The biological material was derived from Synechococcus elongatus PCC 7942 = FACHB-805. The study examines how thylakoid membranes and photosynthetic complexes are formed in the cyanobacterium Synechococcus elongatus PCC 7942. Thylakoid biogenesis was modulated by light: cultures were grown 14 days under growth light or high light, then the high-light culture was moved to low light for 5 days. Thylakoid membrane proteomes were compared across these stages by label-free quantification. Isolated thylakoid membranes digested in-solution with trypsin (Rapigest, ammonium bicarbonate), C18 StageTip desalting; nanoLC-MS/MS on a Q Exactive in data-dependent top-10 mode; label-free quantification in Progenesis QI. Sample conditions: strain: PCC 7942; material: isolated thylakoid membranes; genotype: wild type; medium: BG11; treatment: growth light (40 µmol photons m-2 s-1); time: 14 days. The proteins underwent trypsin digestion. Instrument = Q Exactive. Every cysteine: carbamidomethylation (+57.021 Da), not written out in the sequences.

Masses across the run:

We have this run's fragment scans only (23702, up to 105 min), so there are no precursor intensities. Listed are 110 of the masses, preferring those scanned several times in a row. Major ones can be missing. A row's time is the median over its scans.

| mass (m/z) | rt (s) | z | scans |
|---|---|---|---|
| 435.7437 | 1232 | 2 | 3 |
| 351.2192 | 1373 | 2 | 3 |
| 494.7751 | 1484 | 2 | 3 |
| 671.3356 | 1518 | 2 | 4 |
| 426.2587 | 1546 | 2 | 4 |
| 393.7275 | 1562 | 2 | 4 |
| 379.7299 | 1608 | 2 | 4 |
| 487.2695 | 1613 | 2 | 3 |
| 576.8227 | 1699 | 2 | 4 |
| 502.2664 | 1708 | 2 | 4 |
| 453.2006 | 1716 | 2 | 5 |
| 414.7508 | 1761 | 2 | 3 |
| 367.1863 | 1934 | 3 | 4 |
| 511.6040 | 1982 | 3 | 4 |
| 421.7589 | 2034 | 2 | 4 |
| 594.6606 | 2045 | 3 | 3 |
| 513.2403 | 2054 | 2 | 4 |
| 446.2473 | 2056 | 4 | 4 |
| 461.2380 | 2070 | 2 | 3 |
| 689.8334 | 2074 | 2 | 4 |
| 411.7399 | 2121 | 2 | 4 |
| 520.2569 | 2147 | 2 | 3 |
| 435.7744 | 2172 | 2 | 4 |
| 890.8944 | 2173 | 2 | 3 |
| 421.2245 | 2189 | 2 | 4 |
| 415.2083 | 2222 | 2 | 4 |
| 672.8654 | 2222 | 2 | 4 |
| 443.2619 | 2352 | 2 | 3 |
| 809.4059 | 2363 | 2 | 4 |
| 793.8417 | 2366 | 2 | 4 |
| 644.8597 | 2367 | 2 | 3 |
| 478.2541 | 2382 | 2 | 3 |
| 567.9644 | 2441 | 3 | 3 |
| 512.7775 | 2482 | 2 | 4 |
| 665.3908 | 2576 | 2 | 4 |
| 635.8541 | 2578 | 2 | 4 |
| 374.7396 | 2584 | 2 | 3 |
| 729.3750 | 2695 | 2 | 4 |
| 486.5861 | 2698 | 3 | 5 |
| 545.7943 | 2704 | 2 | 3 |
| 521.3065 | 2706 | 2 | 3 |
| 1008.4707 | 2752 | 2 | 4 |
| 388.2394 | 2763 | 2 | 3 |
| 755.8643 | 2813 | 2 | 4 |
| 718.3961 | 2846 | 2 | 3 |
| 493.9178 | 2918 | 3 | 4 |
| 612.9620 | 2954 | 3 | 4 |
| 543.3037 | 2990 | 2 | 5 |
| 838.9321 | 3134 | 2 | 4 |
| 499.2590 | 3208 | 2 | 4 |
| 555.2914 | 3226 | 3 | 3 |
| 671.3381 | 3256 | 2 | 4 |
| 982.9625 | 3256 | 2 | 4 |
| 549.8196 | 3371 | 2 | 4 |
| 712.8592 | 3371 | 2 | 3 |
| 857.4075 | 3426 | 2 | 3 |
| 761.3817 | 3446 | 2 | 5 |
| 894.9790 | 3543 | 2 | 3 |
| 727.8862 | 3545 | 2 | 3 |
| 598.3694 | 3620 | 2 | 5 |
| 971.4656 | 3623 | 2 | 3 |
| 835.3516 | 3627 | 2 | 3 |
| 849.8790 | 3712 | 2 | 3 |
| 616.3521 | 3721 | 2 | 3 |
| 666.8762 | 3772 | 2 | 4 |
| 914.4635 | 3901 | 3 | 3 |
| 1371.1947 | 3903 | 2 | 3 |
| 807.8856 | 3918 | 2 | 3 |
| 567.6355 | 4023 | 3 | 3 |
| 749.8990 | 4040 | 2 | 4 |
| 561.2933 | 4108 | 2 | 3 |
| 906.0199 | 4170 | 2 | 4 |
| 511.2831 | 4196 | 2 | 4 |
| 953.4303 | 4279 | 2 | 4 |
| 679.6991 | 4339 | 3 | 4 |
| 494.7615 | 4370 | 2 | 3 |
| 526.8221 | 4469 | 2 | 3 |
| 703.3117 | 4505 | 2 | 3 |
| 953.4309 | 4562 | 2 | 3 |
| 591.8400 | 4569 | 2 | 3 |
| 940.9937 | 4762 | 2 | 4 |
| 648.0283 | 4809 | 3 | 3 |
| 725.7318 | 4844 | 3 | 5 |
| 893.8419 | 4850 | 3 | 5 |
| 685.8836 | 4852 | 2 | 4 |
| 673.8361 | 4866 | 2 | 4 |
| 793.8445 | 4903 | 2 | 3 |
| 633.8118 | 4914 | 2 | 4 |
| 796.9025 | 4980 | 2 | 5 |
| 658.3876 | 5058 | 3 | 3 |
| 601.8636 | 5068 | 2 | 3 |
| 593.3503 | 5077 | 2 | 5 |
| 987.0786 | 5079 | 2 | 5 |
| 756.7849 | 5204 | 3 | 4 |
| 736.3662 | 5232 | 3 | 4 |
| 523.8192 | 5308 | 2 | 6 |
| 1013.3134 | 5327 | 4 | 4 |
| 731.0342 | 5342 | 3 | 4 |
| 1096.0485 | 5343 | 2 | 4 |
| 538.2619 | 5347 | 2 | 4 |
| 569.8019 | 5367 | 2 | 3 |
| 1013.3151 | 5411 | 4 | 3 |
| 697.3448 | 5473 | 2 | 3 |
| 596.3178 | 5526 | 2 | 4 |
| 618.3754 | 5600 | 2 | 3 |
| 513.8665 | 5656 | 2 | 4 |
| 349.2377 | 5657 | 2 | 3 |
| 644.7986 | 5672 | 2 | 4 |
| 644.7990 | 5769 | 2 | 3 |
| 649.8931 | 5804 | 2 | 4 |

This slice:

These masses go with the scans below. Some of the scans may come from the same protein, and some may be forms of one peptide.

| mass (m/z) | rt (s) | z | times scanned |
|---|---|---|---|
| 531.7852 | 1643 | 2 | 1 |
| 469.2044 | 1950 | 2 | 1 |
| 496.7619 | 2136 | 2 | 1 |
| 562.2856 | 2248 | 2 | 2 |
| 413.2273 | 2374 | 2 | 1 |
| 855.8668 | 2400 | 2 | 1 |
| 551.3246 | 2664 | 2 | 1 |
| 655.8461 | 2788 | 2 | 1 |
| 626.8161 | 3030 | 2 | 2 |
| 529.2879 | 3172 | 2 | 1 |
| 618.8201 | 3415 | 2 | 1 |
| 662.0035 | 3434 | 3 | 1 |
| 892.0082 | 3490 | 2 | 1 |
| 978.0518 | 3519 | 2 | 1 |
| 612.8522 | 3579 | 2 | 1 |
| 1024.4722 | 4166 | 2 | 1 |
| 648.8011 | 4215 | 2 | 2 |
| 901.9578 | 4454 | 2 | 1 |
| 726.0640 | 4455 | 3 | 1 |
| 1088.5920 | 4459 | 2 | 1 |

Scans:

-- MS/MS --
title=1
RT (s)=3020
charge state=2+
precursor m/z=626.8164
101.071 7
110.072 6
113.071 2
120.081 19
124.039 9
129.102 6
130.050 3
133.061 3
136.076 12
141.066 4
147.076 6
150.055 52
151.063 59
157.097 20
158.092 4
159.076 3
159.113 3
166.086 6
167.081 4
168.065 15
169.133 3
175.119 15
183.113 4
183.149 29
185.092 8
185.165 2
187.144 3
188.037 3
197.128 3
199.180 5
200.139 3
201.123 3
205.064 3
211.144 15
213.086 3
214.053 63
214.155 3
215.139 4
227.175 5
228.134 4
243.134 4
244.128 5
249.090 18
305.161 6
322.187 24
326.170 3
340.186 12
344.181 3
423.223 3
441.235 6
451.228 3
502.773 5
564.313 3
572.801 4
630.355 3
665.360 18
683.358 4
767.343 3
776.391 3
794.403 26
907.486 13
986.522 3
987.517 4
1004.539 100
Putative peptide: TM(ox)PLETLEFR
ID confidence: 0.99
Not ruled out: none
Protein: ATPase (Synpcc7942_0255, Q31RN2)
Interpreted peaks:
y1	175.119
y2	322.187
y3	451.228
y4	564.313
y5	665.360
y6	794.403
y7	907.486
y8	1004.539
y8²⁺	502.773
b2	249.090
y1-NH3	158.092
y2-NH3	305.161
y6-H2O	776.391
y8-H2O	986.522
y8-NH3	987.517
b2-CH4SO	185.092
internal LET-H2O	326.170
internal PLE	340.186
internal LET	344.181
internal PLET	441.235
internal PLETLE	683.358
imm F	120.081

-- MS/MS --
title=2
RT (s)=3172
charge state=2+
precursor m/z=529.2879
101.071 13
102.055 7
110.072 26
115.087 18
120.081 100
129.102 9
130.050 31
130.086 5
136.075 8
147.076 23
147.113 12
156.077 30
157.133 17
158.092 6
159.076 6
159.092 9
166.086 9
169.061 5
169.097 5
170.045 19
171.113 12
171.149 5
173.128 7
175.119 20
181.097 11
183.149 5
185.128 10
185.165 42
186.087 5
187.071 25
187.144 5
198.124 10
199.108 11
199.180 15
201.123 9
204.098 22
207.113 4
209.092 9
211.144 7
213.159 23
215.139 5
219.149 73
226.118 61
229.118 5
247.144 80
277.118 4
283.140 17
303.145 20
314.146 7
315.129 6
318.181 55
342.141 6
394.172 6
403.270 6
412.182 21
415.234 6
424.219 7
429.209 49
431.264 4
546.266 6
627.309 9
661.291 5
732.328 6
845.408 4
Putative peptide: FVALPTPQGQ
ID confidence: 0.99
Not ruled out: none
Protein: Organic solvent tolerance-like N-terminal domain-containing protein (Synpcc7942_0514, Q31QX3)
Interpreted peaks:
y1	147.076
y2	204.098
y4	429.209
y6	627.309
b2	247.144
b3	318.181
b4	431.264
y1-NH3	130.050
y2-H2O	186.087
y2-NH3	187.071
y3-H2O	314.146
y3-NH3	315.129
y4-NH3	412.182
a2	219.149
a4	403.270
internal AL-CO	157.133
internal VA	171.113
internal PT-H2O	181.097
internal LP-CO	183.149
internal AL	185.128
internal PQ-CO	198.124
internal PT	199.108
internal LP	211.144
internal PQ	226.118
internal PQG	283.140
internal PTPQ	424.219
imm Q	101.071
imm F	120.081

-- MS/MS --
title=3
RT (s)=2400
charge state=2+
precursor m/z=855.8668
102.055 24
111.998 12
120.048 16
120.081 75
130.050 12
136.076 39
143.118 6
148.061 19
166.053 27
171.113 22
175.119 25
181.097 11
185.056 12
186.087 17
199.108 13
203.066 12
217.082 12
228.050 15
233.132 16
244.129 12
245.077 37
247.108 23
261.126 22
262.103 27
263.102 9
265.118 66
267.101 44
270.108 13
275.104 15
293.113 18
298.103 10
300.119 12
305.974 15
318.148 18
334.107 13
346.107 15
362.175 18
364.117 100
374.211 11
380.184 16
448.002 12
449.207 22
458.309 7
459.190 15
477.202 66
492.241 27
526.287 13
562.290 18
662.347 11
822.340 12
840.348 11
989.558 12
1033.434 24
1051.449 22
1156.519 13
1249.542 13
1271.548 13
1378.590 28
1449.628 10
Putative peptide: EYFDERPNPTEANE
ID confidence: 0.99
Not ruled out: none
Protein: ATPase (Synpcc7942_0255, Q31RN2)
Interpreted peaks:
y1	148.061
y2	262.103
y10	1156.519
y11	1271.548
b2	293.113
b6	840.348
b8	1051.449
b10	1249.542
b11	1378.590
b12	1449.628
y1-H2O	130.050
y2-NH3	245.077
b2-H2O	275.104
b6-H2O	822.340
b8-H2O	1033.434
a1	102.055
a2	265.118
imm F	120.081
imm Y	136.076

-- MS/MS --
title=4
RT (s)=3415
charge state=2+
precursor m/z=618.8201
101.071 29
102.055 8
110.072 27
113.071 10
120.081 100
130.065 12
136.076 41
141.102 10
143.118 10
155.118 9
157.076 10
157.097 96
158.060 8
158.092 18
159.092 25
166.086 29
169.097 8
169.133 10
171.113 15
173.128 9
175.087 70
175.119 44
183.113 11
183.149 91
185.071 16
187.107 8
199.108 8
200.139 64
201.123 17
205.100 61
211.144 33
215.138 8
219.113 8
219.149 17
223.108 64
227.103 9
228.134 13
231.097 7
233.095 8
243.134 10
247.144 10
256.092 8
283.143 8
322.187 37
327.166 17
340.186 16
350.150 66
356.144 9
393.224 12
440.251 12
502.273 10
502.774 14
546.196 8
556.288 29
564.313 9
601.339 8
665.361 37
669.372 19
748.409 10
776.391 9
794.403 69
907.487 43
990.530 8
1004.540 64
Compared with scan 1, the neutral mass is about 15.99 Da lighter. Shared peaks include scan 1's y1, y2, y4, y5, y6, y7, y8 and y8²⁺. Shifted by that mass: that scan's b2 to 233.095.
Putative peptide: TMPLETLEFR
ID confidence: 0.99
Not ruled out: none
Protein: ATPase (Synpcc7942_0255, Q31RN2)
Interpreted peaks:
y1	175.119
y2	322.187
y4	564.313
y5	665.361
y6	794.403
y7	907.487
y8	1004.540
y8²⁺	502.774
b2	233.095
y1-NH3	158.092
y6-H2O	776.391
a2	205.100
internal PLE	340.186
imm E	102.055
imm F	120.081

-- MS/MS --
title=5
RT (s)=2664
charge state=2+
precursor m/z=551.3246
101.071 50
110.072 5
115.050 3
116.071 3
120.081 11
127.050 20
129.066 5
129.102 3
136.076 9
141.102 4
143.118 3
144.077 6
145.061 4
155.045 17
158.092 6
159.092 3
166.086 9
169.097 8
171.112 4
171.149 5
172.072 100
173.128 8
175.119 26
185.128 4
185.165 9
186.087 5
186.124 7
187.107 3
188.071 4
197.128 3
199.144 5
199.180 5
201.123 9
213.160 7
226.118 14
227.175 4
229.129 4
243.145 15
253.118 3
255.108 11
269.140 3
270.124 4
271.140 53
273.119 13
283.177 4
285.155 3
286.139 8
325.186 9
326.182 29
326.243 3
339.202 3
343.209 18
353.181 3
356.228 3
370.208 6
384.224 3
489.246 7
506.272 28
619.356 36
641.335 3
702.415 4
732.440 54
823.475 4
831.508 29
Putative peptide: GNVVILYPAR
ID confidence: 0.99
Not ruled out: none
Protein: Organic solvent tolerance-like N-terminal domain-containing protein (Synpcc7942_0514, Q31QX3)
Interpreted peaks:
y1	175.119
y3	343.209
y4	506.272
y5	619.356
y6	732.440
y7	831.508
b2	172.072
b3	271.140
b4	370.208
y1-NH3	158.092
y2-NH3	229.129
y3-NH3	326.182
y4-NH3	489.246
b2-NH3	155.045
b4-NH3	353.181
a2	144.077
a3	243.145
internal PA-CO	141.102
internal PA	169.097
internal VV-CO	171.149
internal VI-CO	185.165
internal VV	199.144
internal IL-CO	199.180
internal VI	213.160
internal IL	227.175
internal VIL	326.243
imm Y	136.076

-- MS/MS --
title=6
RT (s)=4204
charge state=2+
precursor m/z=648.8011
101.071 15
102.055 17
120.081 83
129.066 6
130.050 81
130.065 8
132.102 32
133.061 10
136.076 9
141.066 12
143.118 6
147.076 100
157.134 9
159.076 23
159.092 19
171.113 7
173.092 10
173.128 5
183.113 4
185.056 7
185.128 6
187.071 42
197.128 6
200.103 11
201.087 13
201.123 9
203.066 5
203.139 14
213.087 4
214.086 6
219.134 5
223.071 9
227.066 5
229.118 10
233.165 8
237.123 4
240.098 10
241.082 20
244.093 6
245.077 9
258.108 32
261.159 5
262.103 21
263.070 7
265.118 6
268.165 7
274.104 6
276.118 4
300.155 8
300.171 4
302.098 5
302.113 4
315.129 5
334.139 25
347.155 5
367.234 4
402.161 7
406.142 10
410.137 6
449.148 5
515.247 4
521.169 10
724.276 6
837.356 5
Putative peptide: QFM(ox)DWLIAEQ
ID confidence: 0.98
Not ruled out: none
Protein: ATPase (Synpcc7942_0255, Q31RN2)
Interpreted peaks:
y1	147.076
y2	276.118
y3	347.155
b5	724.276
b6	837.356
y1-H2O	129.066
y1-NH3	130.050
y2-H2O	258.108
b3-NH3	406.142
b4-NH3	521.169
a1	101.071
internal IA-CO	157.134
internal AE-CO	173.092
internal IA	185.128
internal AE	201.087
internal M(ox)D	263.070
internal WL	300.171
internal DW	302.113
internal FM(ox)D	410.137
internal M(ox)DW	449.148
imm E	102.055
imm F	120.081
imm W	159.092

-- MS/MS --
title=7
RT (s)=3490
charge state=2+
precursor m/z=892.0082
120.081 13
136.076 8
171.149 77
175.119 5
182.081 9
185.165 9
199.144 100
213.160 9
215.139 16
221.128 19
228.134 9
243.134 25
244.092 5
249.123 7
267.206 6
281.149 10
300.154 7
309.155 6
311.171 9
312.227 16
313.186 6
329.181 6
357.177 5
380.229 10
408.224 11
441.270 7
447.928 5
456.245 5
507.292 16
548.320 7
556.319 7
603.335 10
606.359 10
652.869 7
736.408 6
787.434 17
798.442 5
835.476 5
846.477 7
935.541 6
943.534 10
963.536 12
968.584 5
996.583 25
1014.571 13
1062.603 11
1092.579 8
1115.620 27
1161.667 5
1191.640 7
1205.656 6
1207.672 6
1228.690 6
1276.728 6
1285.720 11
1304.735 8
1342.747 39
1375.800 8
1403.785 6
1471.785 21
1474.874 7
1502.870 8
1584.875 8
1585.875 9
Putative peptide: VVLEGGLTARPPNVVVY
ID confidence: 0.99
Not ruled out: none
Protein: ATPase (Synpcc7942_0255, Q31RN2)
Interpreted peaks:
y1	182.081
y2	281.149
y7	787.434
y8	943.534
y9	1014.571
y10	1115.620
y12	1285.720
y13	1342.747
y14	1471.785
y15	1584.875
b2	199.144
b3	312.227
b4	441.270
b10	996.583
b13	1304.735
b13²⁺	652.869
b15	1502.870
a2	171.149
a10	968.584
a13	1276.728
a15	1474.874
internal VL-CO	185.165
internal VL	213.160
internal LT	215.139
internal GGL	228.134
internal LE	243.134
internal EGG	244.092
internal LEG	300.154
internal PPN	309.155
internal PNV	311.171
internal NVV	313.186
internal GGLT	329.181
internal LEGG	357.177
internal PPNV	408.224
internal PPNVV	507.292
internal PPNVVV	606.359
imm Y	136.076
y15 M+1	1585.875

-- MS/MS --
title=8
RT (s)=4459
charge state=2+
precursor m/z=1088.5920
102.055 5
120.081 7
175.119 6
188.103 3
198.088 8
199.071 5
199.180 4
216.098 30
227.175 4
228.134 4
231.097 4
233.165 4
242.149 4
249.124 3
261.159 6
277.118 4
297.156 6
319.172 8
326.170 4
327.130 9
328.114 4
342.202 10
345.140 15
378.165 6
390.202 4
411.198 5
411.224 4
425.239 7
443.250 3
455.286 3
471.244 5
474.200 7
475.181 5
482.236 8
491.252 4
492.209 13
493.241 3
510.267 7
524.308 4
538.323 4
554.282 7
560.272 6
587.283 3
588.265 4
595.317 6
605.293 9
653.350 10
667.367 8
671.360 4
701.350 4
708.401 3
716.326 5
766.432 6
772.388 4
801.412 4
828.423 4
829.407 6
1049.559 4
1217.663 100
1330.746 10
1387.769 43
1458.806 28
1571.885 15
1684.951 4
Putative peptide: NTEFLLAGLPAQNVLLYGSR
ID confidence: 0.99
Not ruled out: none
Protein: ATPase (Synpcc7942_0255, Q31RN2)
Interpreted peaks:
y1	175.119
y3	319.172
y4	482.236
y5	595.317
y6	708.401
y11	1217.663
y12	1330.746
y13	1387.769
y14	1458.806
y15	1571.885
b2	216.098
b3	345.140
b4	492.209
b5	605.293
b2-H2O	198.088
b2-NH3	199.071
b3-H2O	327.130
b3-NH3	328.114
b4-H2O	474.200
b4-NH3	475.181
b5-H2O	587.283
b5-NH3	588.265
b6-NH3	701.350
b7-NH3	772.388
b8-H2O	828.423
b8-NH3	829.407
a2	188.103
internal LL-CO	199.180
internal LL	227.175
internal TE	231.097
internal FL-CO	233.165
internal LAG	242.149
internal EF-CO	249.124
internal FL	261.159
internal EF	277.118
internal PAQ	297.156
internal TEF	378.165
internal EFL	390.202
internal PAQN	411.198
internal TEFL	491.252
internal PAQNV	510.267
imm E	102.055
imm F	120.081

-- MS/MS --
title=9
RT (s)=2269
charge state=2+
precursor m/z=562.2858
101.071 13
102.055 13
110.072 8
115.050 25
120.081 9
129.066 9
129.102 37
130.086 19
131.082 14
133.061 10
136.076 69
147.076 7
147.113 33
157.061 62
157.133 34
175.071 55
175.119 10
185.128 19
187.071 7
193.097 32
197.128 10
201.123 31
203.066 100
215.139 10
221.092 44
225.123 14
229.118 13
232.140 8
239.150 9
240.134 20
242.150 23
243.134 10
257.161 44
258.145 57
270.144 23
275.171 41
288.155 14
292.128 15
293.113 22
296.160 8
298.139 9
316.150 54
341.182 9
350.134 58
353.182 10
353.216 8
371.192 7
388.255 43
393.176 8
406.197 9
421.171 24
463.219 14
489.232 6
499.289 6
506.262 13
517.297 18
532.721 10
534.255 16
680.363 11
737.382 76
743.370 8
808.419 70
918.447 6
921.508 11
Putative peptide: SDLAGYELQK
ID confidence: 0.99
Not ruled out: none
Protein: ATPase (Synpcc7942_0255, Q31RN2)
Interpreted peaks:
y1	147.113
y2	275.171
y3	388.255
y4	517.297
y5	680.363
y6	737.382
y7	808.419
y8	921.508
b2	203.066
b3	316.150
y1-H2O	129.102
y1-NH3	130.086
y2-H2O	257.161
y2-NH3	258.145
y4-H2O	499.289
b3-H2O	298.139
a2	175.071
a3	288.155
internal AG	129.066
internal LA-CO	157.133
internal LA	185.128
internal GY-CO	193.097
internal DL-CO	201.123
internal EL-CO	215.139
internal GY	221.092
internal EL-H2O	225.123
internal DL	229.118
internal LQ	242.150
internal EL	243.134
internal AGY	292.128
internal YE	293.113
internal GYE	350.134
internal ELQ-H2O	353.182
internal ELQ	371.192
internal YEL	406.197
internal AGYE	421.171
internal GYEL	463.219
internal YELQ	534.255
imm Q	101.071
imm E	102.055
imm Y	136.076

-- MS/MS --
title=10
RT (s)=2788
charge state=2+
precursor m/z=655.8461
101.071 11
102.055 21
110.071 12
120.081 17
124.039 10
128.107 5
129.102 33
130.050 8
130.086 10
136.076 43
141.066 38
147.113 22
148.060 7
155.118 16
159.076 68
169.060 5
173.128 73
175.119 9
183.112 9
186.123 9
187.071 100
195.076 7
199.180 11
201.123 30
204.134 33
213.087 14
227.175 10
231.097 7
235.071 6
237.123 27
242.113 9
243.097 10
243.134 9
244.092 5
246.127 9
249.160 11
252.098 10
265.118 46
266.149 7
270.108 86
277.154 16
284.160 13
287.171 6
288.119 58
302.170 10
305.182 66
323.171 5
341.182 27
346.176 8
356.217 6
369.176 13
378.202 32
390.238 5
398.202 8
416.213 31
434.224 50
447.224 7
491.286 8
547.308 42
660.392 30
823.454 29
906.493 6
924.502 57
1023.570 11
Putative peptide: GETVTYLIETGK
ID confidence: 0.99
Not ruled out: none
Protein: Organic solvent tolerance-like N-terminal domain-containing protein (Synpcc7942_0514, Q31QX3)
Interpreted peaks:
y1	147.113
y2	204.134
y3	305.182
y4	434.224
y5	547.308
y6	660.392
y7	823.454
y8	924.502
y9	1023.570
b2	187.071
b3	288.119
y1-H2O	129.102
y1-NH3	130.086
y2-H2O	186.123
y3-H2O	287.171
y4-H2O	416.213
y8-H2O	906.493
b2-H2O	169.060
b3-H2O	270.108
b4-H2O	369.176
a2	159.076
internal TV-CO	173.128
internal TV-H2O	183.112
internal LI-CO	199.180
internal TV	201.123
internal ET-H2O	213.087
internal LI	227.175
internal ET	231.097
internal TY-CO	237.123
internal IE	243.134
internal YL-CO	249.160
internal TY	265.118
internal YL	277.154
internal TVT-H2O	284.160
internal TVT	302.170
internal LIE	356.217
internal TYL	378.202
internal YLI	390.238
internal TYLI	491.286
imm E	102.055
imm Y	136.076

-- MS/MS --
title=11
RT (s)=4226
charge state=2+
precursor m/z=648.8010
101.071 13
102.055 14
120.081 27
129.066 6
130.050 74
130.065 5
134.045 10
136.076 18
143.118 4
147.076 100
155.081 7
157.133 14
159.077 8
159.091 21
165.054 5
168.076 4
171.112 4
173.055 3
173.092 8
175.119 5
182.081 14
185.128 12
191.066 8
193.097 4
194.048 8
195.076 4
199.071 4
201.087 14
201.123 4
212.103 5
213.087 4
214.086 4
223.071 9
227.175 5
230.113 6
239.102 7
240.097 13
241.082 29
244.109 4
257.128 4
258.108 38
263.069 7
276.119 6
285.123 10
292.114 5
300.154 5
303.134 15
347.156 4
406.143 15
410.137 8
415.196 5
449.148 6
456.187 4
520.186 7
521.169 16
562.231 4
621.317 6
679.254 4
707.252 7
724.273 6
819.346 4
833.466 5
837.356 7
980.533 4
The same precursor as scan 6 and at about the same time. Recurring here: scan 6's b5, b6, y1, y2 and y3.
Putative peptide: QFM(ox)DWLIAEQ
ID confidence: 0.99
Not ruled out: none
Protein: ATPase (Synpcc7942_0255, Q31RN2)
Interpreted peaks:
y1	147.076
y2	276.119
y3	347.156
b5	724.273
b6	837.356
y1-H2O	129.066
y1-NH3	130.050
y2-H2O	258.108
b3-NH3	406.143
b4-H2O	520.186
b4-NH3	521.169
b5-NH3	707.252
b6-H2O	819.346
a1	101.071
internal IA-CO	157.133
internal AE-CO	173.092
internal IA	185.128
internal AE	201.087
internal LI	227.175
internal M(ox)D	263.069
internal FM(ox)D	410.137
internal DWL	415.196
internal M(ox)DW	449.148
internal M(ox)DWL	562.231
imm E	102.055
imm F	120.081
imm W	159.091

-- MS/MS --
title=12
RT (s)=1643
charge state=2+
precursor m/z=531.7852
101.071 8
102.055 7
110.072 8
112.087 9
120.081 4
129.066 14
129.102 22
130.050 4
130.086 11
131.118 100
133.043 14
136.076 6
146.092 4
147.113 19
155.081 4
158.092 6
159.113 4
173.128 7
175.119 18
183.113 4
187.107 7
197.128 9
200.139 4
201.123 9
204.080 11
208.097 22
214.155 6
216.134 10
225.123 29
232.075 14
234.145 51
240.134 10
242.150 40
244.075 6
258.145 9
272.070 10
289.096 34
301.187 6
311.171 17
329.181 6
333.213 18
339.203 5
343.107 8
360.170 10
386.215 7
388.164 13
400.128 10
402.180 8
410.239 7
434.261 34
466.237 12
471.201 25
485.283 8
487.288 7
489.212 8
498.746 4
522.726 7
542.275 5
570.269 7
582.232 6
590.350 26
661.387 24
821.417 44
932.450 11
Putative peptide: no reliable match

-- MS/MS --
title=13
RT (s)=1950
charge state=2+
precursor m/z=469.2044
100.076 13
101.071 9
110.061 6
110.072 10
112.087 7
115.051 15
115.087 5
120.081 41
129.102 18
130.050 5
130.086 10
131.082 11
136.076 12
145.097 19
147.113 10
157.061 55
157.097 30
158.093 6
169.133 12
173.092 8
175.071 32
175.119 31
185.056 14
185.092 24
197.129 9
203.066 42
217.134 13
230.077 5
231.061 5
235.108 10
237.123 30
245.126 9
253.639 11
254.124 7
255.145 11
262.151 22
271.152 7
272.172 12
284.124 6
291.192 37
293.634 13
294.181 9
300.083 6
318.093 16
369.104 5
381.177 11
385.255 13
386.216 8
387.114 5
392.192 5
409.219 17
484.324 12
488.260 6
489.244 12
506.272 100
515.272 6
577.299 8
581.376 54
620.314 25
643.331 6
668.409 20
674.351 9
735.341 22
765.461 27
Putative peptide: SDDNPFSR
ID confidence: 0.99
Not ruled out: none
Protein: ATPase (Synpcc7942_0255, Q31RN2)
Interpreted peaks:
y1	175.119
y2	262.151
y3	409.219
y4	506.272
y4²⁺	253.639
y5	620.314
y6	735.341
b2	203.066
b3	318.093
y1-NH3	158.093
y2-NH3	245.126
y3-NH3	392.192
y4-H2O	488.260
y4-NH3	489.244
b2-H2O	185.056
b3-H2O	300.083
a2	175.071
imm R-NH3	112.087
imm F	120.081

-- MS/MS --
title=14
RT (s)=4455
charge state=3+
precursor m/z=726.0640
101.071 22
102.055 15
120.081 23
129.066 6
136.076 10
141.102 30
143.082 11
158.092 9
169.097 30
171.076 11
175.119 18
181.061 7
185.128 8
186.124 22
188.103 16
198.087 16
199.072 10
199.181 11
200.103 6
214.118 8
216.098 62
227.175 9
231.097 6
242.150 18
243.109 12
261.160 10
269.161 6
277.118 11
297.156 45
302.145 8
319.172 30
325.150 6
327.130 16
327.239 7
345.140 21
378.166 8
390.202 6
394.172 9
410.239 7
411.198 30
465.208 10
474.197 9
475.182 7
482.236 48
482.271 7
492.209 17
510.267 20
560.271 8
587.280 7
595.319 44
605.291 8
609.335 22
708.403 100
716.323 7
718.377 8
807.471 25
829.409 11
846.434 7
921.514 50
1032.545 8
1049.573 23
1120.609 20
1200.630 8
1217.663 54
The same neutral mass as scan 8, in a different charge state and at about the same time. Shared peaks include scan 8's b4, b5, y1, y3, y4, y5, y6 and y11.
Putative peptide: NTEFLLAGLPAQNVLLYGSR
ID confidence: 0.99
Not ruled out: none
Protein: ATPase (Synpcc7942_0255, Q31RN2)
Interpreted peaks:
y1	175.119
y3	319.172
y4	482.236
y5	595.319
y6	708.403
y7	807.471
y8	921.514
y9	1049.573
y10	1120.609
y11	1217.663
y11²⁺	609.335
b2	216.098
b3	345.140
b4	492.209
b5	605.291
b6	718.377
b8	846.434
y1-NH3	158.092
y3-NH3	302.145
y4-NH3	465.208
y9-NH3	1032.545
y11-NH3	1200.630
b2-H2O	198.087
b2-NH3	199.072
b3-H2O	327.130
b4-H2O	474.197
b4-NH3	475.182
b5-H2O	587.280
b8-NH3	829.409
a2	188.103
internal AG	129.066
internal PA-CO	141.102
internal PA	169.097
internal LA	185.128
internal NV-CO	186.124
internal LL-CO	199.181
internal AQ	200.103
internal NV	214.118
internal LL	227.175
internal TE	231.097
internal LAG	242.150
internal QN	243.109
internal FL	261.160
internal EF	277.118
internal PAQ	297.156
internal TEF	378.166
internal EFL	390.202
internal LPAQ	410.239
internal PAQN	411.198
internal PAQNV	510.267
imm Q	101.071
imm E	102.055
imm F	120.081
imm Y	136.076

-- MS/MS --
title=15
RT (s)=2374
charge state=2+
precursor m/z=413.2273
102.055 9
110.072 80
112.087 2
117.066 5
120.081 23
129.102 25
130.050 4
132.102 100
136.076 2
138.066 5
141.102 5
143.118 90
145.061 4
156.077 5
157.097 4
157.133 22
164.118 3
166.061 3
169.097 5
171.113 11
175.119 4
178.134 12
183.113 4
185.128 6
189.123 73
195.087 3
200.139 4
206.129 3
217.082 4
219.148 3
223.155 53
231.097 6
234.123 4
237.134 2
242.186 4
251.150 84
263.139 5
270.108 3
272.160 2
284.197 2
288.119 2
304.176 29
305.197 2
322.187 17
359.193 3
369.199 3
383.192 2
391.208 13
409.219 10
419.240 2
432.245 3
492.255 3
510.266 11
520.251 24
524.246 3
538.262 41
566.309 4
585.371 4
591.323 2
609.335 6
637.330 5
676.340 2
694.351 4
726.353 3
Putative peptide: HLASEVGL
ID confidence: 0.99
Not ruled out: none
Protein: ATPase (Synpcc7942_0255, Q31RN2)
Interpreted peaks:
y1	132.102
y2	189.123
b2	251.150
b3	322.187
b4	409.219
b5	538.262
b6	637.330
b7	694.351
y2-H2O	171.113
b3-H2O	304.176
b4-H2O	391.208
b5-H2O	520.251
b7-H2O	676.340
a2	223.155
a5	510.266
a6	609.335
internal VG-CO	129.102
internal VG	157.097
internal LA-CO	157.133
internal LA	185.128
internal SE	217.082
internal ASE-H2O	270.108
internal LAS	272.160
internal ASE	288.119
imm E	102.055
imm H	110.072

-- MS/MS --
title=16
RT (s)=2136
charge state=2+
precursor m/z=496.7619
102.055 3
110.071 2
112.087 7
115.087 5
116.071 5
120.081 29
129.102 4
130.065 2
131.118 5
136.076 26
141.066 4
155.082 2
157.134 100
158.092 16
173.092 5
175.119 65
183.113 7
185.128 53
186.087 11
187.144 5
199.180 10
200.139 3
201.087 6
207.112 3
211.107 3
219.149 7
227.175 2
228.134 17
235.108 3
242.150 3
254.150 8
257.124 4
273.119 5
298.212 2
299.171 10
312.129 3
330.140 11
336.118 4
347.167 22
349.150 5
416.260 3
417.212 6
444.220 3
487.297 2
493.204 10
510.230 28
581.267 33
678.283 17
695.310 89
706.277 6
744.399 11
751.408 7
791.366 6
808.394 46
Putative peptide: ALINAYGDR
ID confidence: 0.99
Not ruled out: none
Protein: ATPase (Synpcc7942_0255, Q31RN2)
Interpreted peaks:
y1	175.119
y3	347.167
y4	510.230
y5	581.267
y6	695.310
y7	808.394
b2	185.128
b3	298.212
y1-NH3	158.092
y2-NH3	273.119
y3-NH3	330.140
y4-NH3	493.204
y6-NH3	678.283
y7-NH3	791.366
a2	157.134
internal NA	186.087
internal LI-CO	199.180
internal IN-CO	200.139
internal AY-CO	207.112
internal LI	227.175
internal IN	228.134
internal AY	235.108
internal INA	299.171
internal YGD	336.118
internal NAY	349.150
imm R-NH3	112.087
imm Y	136.076

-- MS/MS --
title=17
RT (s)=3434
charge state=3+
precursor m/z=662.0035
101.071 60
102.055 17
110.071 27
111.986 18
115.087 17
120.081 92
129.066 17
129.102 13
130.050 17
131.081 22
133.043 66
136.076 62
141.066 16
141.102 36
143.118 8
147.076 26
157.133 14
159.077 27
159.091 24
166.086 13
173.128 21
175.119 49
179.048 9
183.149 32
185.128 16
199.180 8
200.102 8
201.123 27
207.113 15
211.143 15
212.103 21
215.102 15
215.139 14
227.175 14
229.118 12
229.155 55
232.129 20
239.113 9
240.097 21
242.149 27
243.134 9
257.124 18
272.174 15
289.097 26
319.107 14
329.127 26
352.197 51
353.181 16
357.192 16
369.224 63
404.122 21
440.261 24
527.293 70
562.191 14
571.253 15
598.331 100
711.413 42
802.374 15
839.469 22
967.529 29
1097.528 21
Putative peptide: SACQDLQTLQQLASAPPR
ID confidence: 0.99
Not ruled out: none
Protein: ATPase (Synpcc7942_0255, Q31RN2)
Interpreted peaks:
y1	175.119
y2	272.174
y3	369.224
y4	440.261
y5	527.293
y6	598.331
y7	711.413
y8	839.469
y9	967.529
b2	159.077
b3	319.107
b5	562.191
y3-NH3	352.197
b2-H2O	141.066
a2	131.081
internal SAPP	353.181
internal CQD	404.122
imm Q	101.071
imm C(cam)	133.043

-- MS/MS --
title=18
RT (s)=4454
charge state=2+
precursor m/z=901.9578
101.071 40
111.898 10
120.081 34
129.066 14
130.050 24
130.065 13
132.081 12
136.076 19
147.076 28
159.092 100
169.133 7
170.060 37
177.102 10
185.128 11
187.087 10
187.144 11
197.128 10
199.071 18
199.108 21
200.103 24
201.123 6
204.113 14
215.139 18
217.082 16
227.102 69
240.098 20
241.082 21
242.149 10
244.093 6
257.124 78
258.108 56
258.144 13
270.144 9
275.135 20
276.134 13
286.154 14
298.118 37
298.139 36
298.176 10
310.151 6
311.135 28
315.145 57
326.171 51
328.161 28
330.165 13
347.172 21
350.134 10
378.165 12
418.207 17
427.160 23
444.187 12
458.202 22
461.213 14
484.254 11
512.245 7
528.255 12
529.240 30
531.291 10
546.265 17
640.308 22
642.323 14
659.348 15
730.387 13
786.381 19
Putative peptide: QAQFAIASSLPEVWQQ
ID confidence: 0.99
Not ruled out: none
Protein: ATPase (Synpcc7942_0255, Q31RN2)
Interpreted peaks:
y1	147.076
y2	275.135
y3	461.213
y6	786.381
b2	200.103
b3	328.161
b5	546.265
b6	659.348
b7	730.387
y1-H2O	129.066
y1-NH3	130.050
y2-H2O	257.124
y2-NH3	258.108
y3-NH3	444.187
b3-H2O	310.151
b3-NH3	311.135
b4-NH3	458.202
b5-H2O	528.255
b5-NH3	529.240
b6-NH3	642.323
a1	101.071
internal SLP	298.176
internal PEV	326.171
internal AQF	347.172
internal AQFA	418.207
internal PEVWQ	640.308
imm F	120.081
imm W	159.092

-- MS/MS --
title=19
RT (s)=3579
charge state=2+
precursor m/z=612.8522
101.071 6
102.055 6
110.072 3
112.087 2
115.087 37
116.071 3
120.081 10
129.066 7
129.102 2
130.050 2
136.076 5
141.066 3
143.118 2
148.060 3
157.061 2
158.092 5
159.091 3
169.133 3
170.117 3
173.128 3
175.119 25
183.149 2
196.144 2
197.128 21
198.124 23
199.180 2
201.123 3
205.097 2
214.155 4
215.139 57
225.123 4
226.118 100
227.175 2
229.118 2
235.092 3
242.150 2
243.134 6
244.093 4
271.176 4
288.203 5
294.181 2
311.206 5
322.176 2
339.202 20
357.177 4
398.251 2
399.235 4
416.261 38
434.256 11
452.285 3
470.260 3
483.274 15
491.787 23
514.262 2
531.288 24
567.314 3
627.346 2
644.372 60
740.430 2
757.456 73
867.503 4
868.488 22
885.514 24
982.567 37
Putative peptide: ELPQILDQLR
ID confidence: 0.99
Not ruled out: none
Protein: ATPase (Synpcc7942_0255, Q31RN2)
Interpreted peaks:
y1	175.119
y2	288.203
y3	416.261
y4	531.288
y5	644.372
y6	757.456
y7	885.514
y8	982.567
y8²⁺	491.787
b2	243.134
y1-NH3	158.092
y2-NH3	271.176
y3-H2O	398.251
y3-NH3	399.235
y4-NH3	514.262
y5-NH3	627.346
y6-NH3	740.430
y7-H2O	867.503
y7-NH3	868.488
y7-H2O²⁺	434.256
y8-NH3²⁺	483.274
b2-H2O	225.123
b3-H2O	322.176
a1	102.055
a2	215.139
internal PQ-CO	198.124
internal IL-CO	199.180
internal LD-CO	201.123
internal QI-CO	214.155
internal PQ	226.118
internal IL	227.175
internal LD	229.118
internal QI	242.150
internal DQ	244.093
internal LPQ	339.202
internal LDQ	357.177
internal LPQI	452.285
internal QILD	470.260
internal PQILD	567.314
imm Q	101.071
imm R-NH3	112.087

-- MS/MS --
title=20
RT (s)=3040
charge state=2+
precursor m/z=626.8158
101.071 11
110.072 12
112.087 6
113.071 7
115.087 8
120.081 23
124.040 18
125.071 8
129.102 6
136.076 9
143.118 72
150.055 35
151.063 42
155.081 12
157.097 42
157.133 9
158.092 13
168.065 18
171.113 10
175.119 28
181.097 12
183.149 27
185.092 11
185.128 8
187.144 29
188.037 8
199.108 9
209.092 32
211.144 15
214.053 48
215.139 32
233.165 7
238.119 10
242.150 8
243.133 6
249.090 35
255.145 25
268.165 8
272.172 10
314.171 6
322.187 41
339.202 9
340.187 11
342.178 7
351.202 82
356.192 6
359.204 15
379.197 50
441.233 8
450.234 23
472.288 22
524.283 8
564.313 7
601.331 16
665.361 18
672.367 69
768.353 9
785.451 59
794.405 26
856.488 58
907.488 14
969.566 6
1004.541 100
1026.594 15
The same precursor as scan 1 and at about the same time. The peaks in common include that scan's b2, y1, y2, y4, y5, y6, y7 and y8.
Putative peptide: TM(ox)PLETLEFR
ID confidence: 0.99
Not ruled out: none
Protein: ATPase (Synpcc7942_0255, Q31RN2)
Interpreted peaks:
y1	175.119
y2	322.187
y4	564.313
y5	665.361
y6	794.405
y7	907.488
y8	1004.541
b2	249.090
y1-NH3	158.092
b2-CH4SO	185.092
internal PLE	340.187
internal PLET	441.233
imm R-NH3	112.087
imm F	120.081

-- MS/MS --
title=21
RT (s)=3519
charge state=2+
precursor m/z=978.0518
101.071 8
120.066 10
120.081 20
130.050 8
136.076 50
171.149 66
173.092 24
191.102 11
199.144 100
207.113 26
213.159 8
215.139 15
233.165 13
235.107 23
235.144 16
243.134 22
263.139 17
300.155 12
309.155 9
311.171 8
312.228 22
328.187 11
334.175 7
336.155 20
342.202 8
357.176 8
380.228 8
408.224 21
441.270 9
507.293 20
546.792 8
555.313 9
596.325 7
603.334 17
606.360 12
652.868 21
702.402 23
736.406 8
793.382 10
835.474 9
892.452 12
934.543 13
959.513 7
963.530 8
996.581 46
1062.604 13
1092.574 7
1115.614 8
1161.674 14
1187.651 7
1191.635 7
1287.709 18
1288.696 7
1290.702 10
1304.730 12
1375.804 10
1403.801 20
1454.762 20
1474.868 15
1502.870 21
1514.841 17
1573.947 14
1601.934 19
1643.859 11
Against scan 7, the neutral mass is about 172.09 Da heavier. The peaks in common include that scan's b2, b3, b4, b10, b13, b13²⁺ and b15. Moved by the same mass: scan 7's y7 to 959.513 (y9 here), y8 to 1115.614 (y10 here), y10 to 1287.709 (y12 here), y13 to 1514.841 (y15 here), y14 to 1643.859 (y16 here).
Putative peptide: VVLEGGLTARPPNVVVYAT
ID confidence: 0.99
Not ruled out: none
Protein: ATPase (Synpcc7942_0255, Q31RN2)
Interpreted peaks:
y1	120.066
y2	191.102
y9	959.513
y10	1115.614
y12	1287.709
y15	1514.841
y16	1643.859
b2	199.144
b3	312.228
b4	441.270
b6	555.313
b10	996.581
b13	1304.730
b13²⁺	652.868
b14	1403.801
b14²⁺	702.402
b15	1502.870
b16	1601.934
y2-H2O	173.092
y3-H2O	336.155
a2	171.149
a14	1375.804
a15	1474.868
a16	1573.947
internal YA-CO	207.113
internal VL	213.159
internal LT	215.139
internal YA	235.107
internal VY-CO	235.144
internal LE	243.134
internal VY	263.139
internal LEG	300.155
internal PPN	309.155
internal PNV	311.171
internal VYA	334.175
internal VLE	342.202
internal LEGG	357.176
internal PPNV	408.224
internal PPNVV	507.293
internal PPNVVV	606.360
imm Y	136.076

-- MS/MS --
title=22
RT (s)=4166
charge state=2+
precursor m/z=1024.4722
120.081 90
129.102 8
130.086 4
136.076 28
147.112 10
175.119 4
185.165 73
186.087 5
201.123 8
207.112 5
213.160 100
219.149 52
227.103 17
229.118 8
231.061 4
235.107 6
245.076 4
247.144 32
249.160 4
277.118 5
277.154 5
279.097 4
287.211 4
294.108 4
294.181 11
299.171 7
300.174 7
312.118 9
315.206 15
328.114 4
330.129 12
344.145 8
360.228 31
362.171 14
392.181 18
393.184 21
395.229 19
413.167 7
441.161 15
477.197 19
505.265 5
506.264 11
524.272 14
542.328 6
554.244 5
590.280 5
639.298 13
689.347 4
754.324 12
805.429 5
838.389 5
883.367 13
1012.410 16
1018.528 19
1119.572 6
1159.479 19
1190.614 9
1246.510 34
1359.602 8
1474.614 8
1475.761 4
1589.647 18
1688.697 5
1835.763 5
Putative peptide: IVFVDDLSFEEDDETFK
ID confidence: 0.99
Not ruled out: none
Protein: ATPase (Synpcc7942_0255, Q31RN2)
Interpreted peaks:
y1	147.112
y2	294.181
y3	395.229
y4	524.272
y5	639.298
y6	754.324
y7	883.367
y8	1012.410
y9	1159.479
y10	1246.510
y11	1359.602
y12	1474.614
y13	1589.647
b2	213.160
b3	360.228
b6	689.347
y1-H2O	129.102
y1-NH3	130.086
y2-NH3	277.154
y4-H2O	506.264
b9-H2O	1018.528
a2	185.165
internal LS	201.123
internal SF-CO	207.112
internal VF-CO	219.149
internal DL	229.118
internal DD	231.061
internal SF	235.107
internal ED	245.076
internal VF	247.144
internal FE	277.118
internal VDD	330.129
internal DDL	344.145
internal FVD	362.171
internal FVDD	477.197
imm F	120.081

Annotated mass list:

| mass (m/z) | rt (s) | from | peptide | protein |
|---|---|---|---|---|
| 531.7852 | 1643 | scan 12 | unassigned | - |
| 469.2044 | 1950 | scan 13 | SDDNPFSR | ATPase (Q31RN2) |
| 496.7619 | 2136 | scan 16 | ALINAYGDR | ATPase (Q31RN2) |
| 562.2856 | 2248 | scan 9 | SDLAGYELQK | ATPase (Q31RN2) |
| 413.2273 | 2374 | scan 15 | HLASEVGL | ATPase (Q31RN2) |
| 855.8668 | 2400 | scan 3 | EYFDERPNPTEANE | ATPase (Q31RN2) |
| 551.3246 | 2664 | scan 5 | GNVVILYPAR | Organic solvent tolerance-like N-terminal domain-containing protein (Q31QX3) |
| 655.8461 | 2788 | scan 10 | GETVTYLIETGK | Organic solvent tolerance-like N-terminal domain-containing protein (Q31QX3) |
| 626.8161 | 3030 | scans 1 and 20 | TM(ox)PLETLEFR | ATPase (Q31RN2) |
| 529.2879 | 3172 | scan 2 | FVALPTPQGQ | Organic solvent tolerance-like N-terminal domain-containing protein (Q31QX3) |
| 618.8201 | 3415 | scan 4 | TMPLETLEFR | ATPase (Q31RN2) |
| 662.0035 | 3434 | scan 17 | SACQDLQTLQQLASAPPR | ATPase (Q31RN2) |
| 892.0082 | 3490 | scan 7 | VVLEGGLTARPPNVVVY | ATPase (Q31RN2) |
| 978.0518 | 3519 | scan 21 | VVLEGGLTARPPNVVVYAT | ATPase (Q31RN2) |
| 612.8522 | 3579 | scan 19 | ELPQILDQLR | ATPase (Q31RN2) |
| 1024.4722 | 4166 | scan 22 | IVFVDDLSFEEDDETFK | ATPase (Q31RN2) |
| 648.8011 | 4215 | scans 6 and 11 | QFM(ox)DWLIAEQ | ATPase (Q31RN2) |
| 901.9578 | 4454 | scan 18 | QAQFAIASSLPEVWQQ | ATPase (Q31RN2) |
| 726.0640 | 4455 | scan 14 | NTEFLLAGLPAQNVLLYGSR | ATPase (Q31RN2) |
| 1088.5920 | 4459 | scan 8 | NTEFLLAGLPAQNVLLYGSR | ATPase (Q31RN2) |

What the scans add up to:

- Scans 1, 3, 4, 6, 7, 8, 9, 11, 13, 14, 15, 16, 17, 18, 19, 20, 21 and 22: 14 peptides of ATPase (Synpcc7942_0255, Q31RN2). These scans cover residues 76-117, 197-206, 212-231, 241-249, 263-272, 279-295, 299-317, 326-339, 376-393 and 411-420 of its 426 residues.
- Scans 2, 5 and 10: 3 peptides of Organic solvent tolerance-like N-terminal domain-containing protein (Synpcc7942_0514, Q31QX3). These scans cover residues 61-70 and 106-127 of its 140 residues.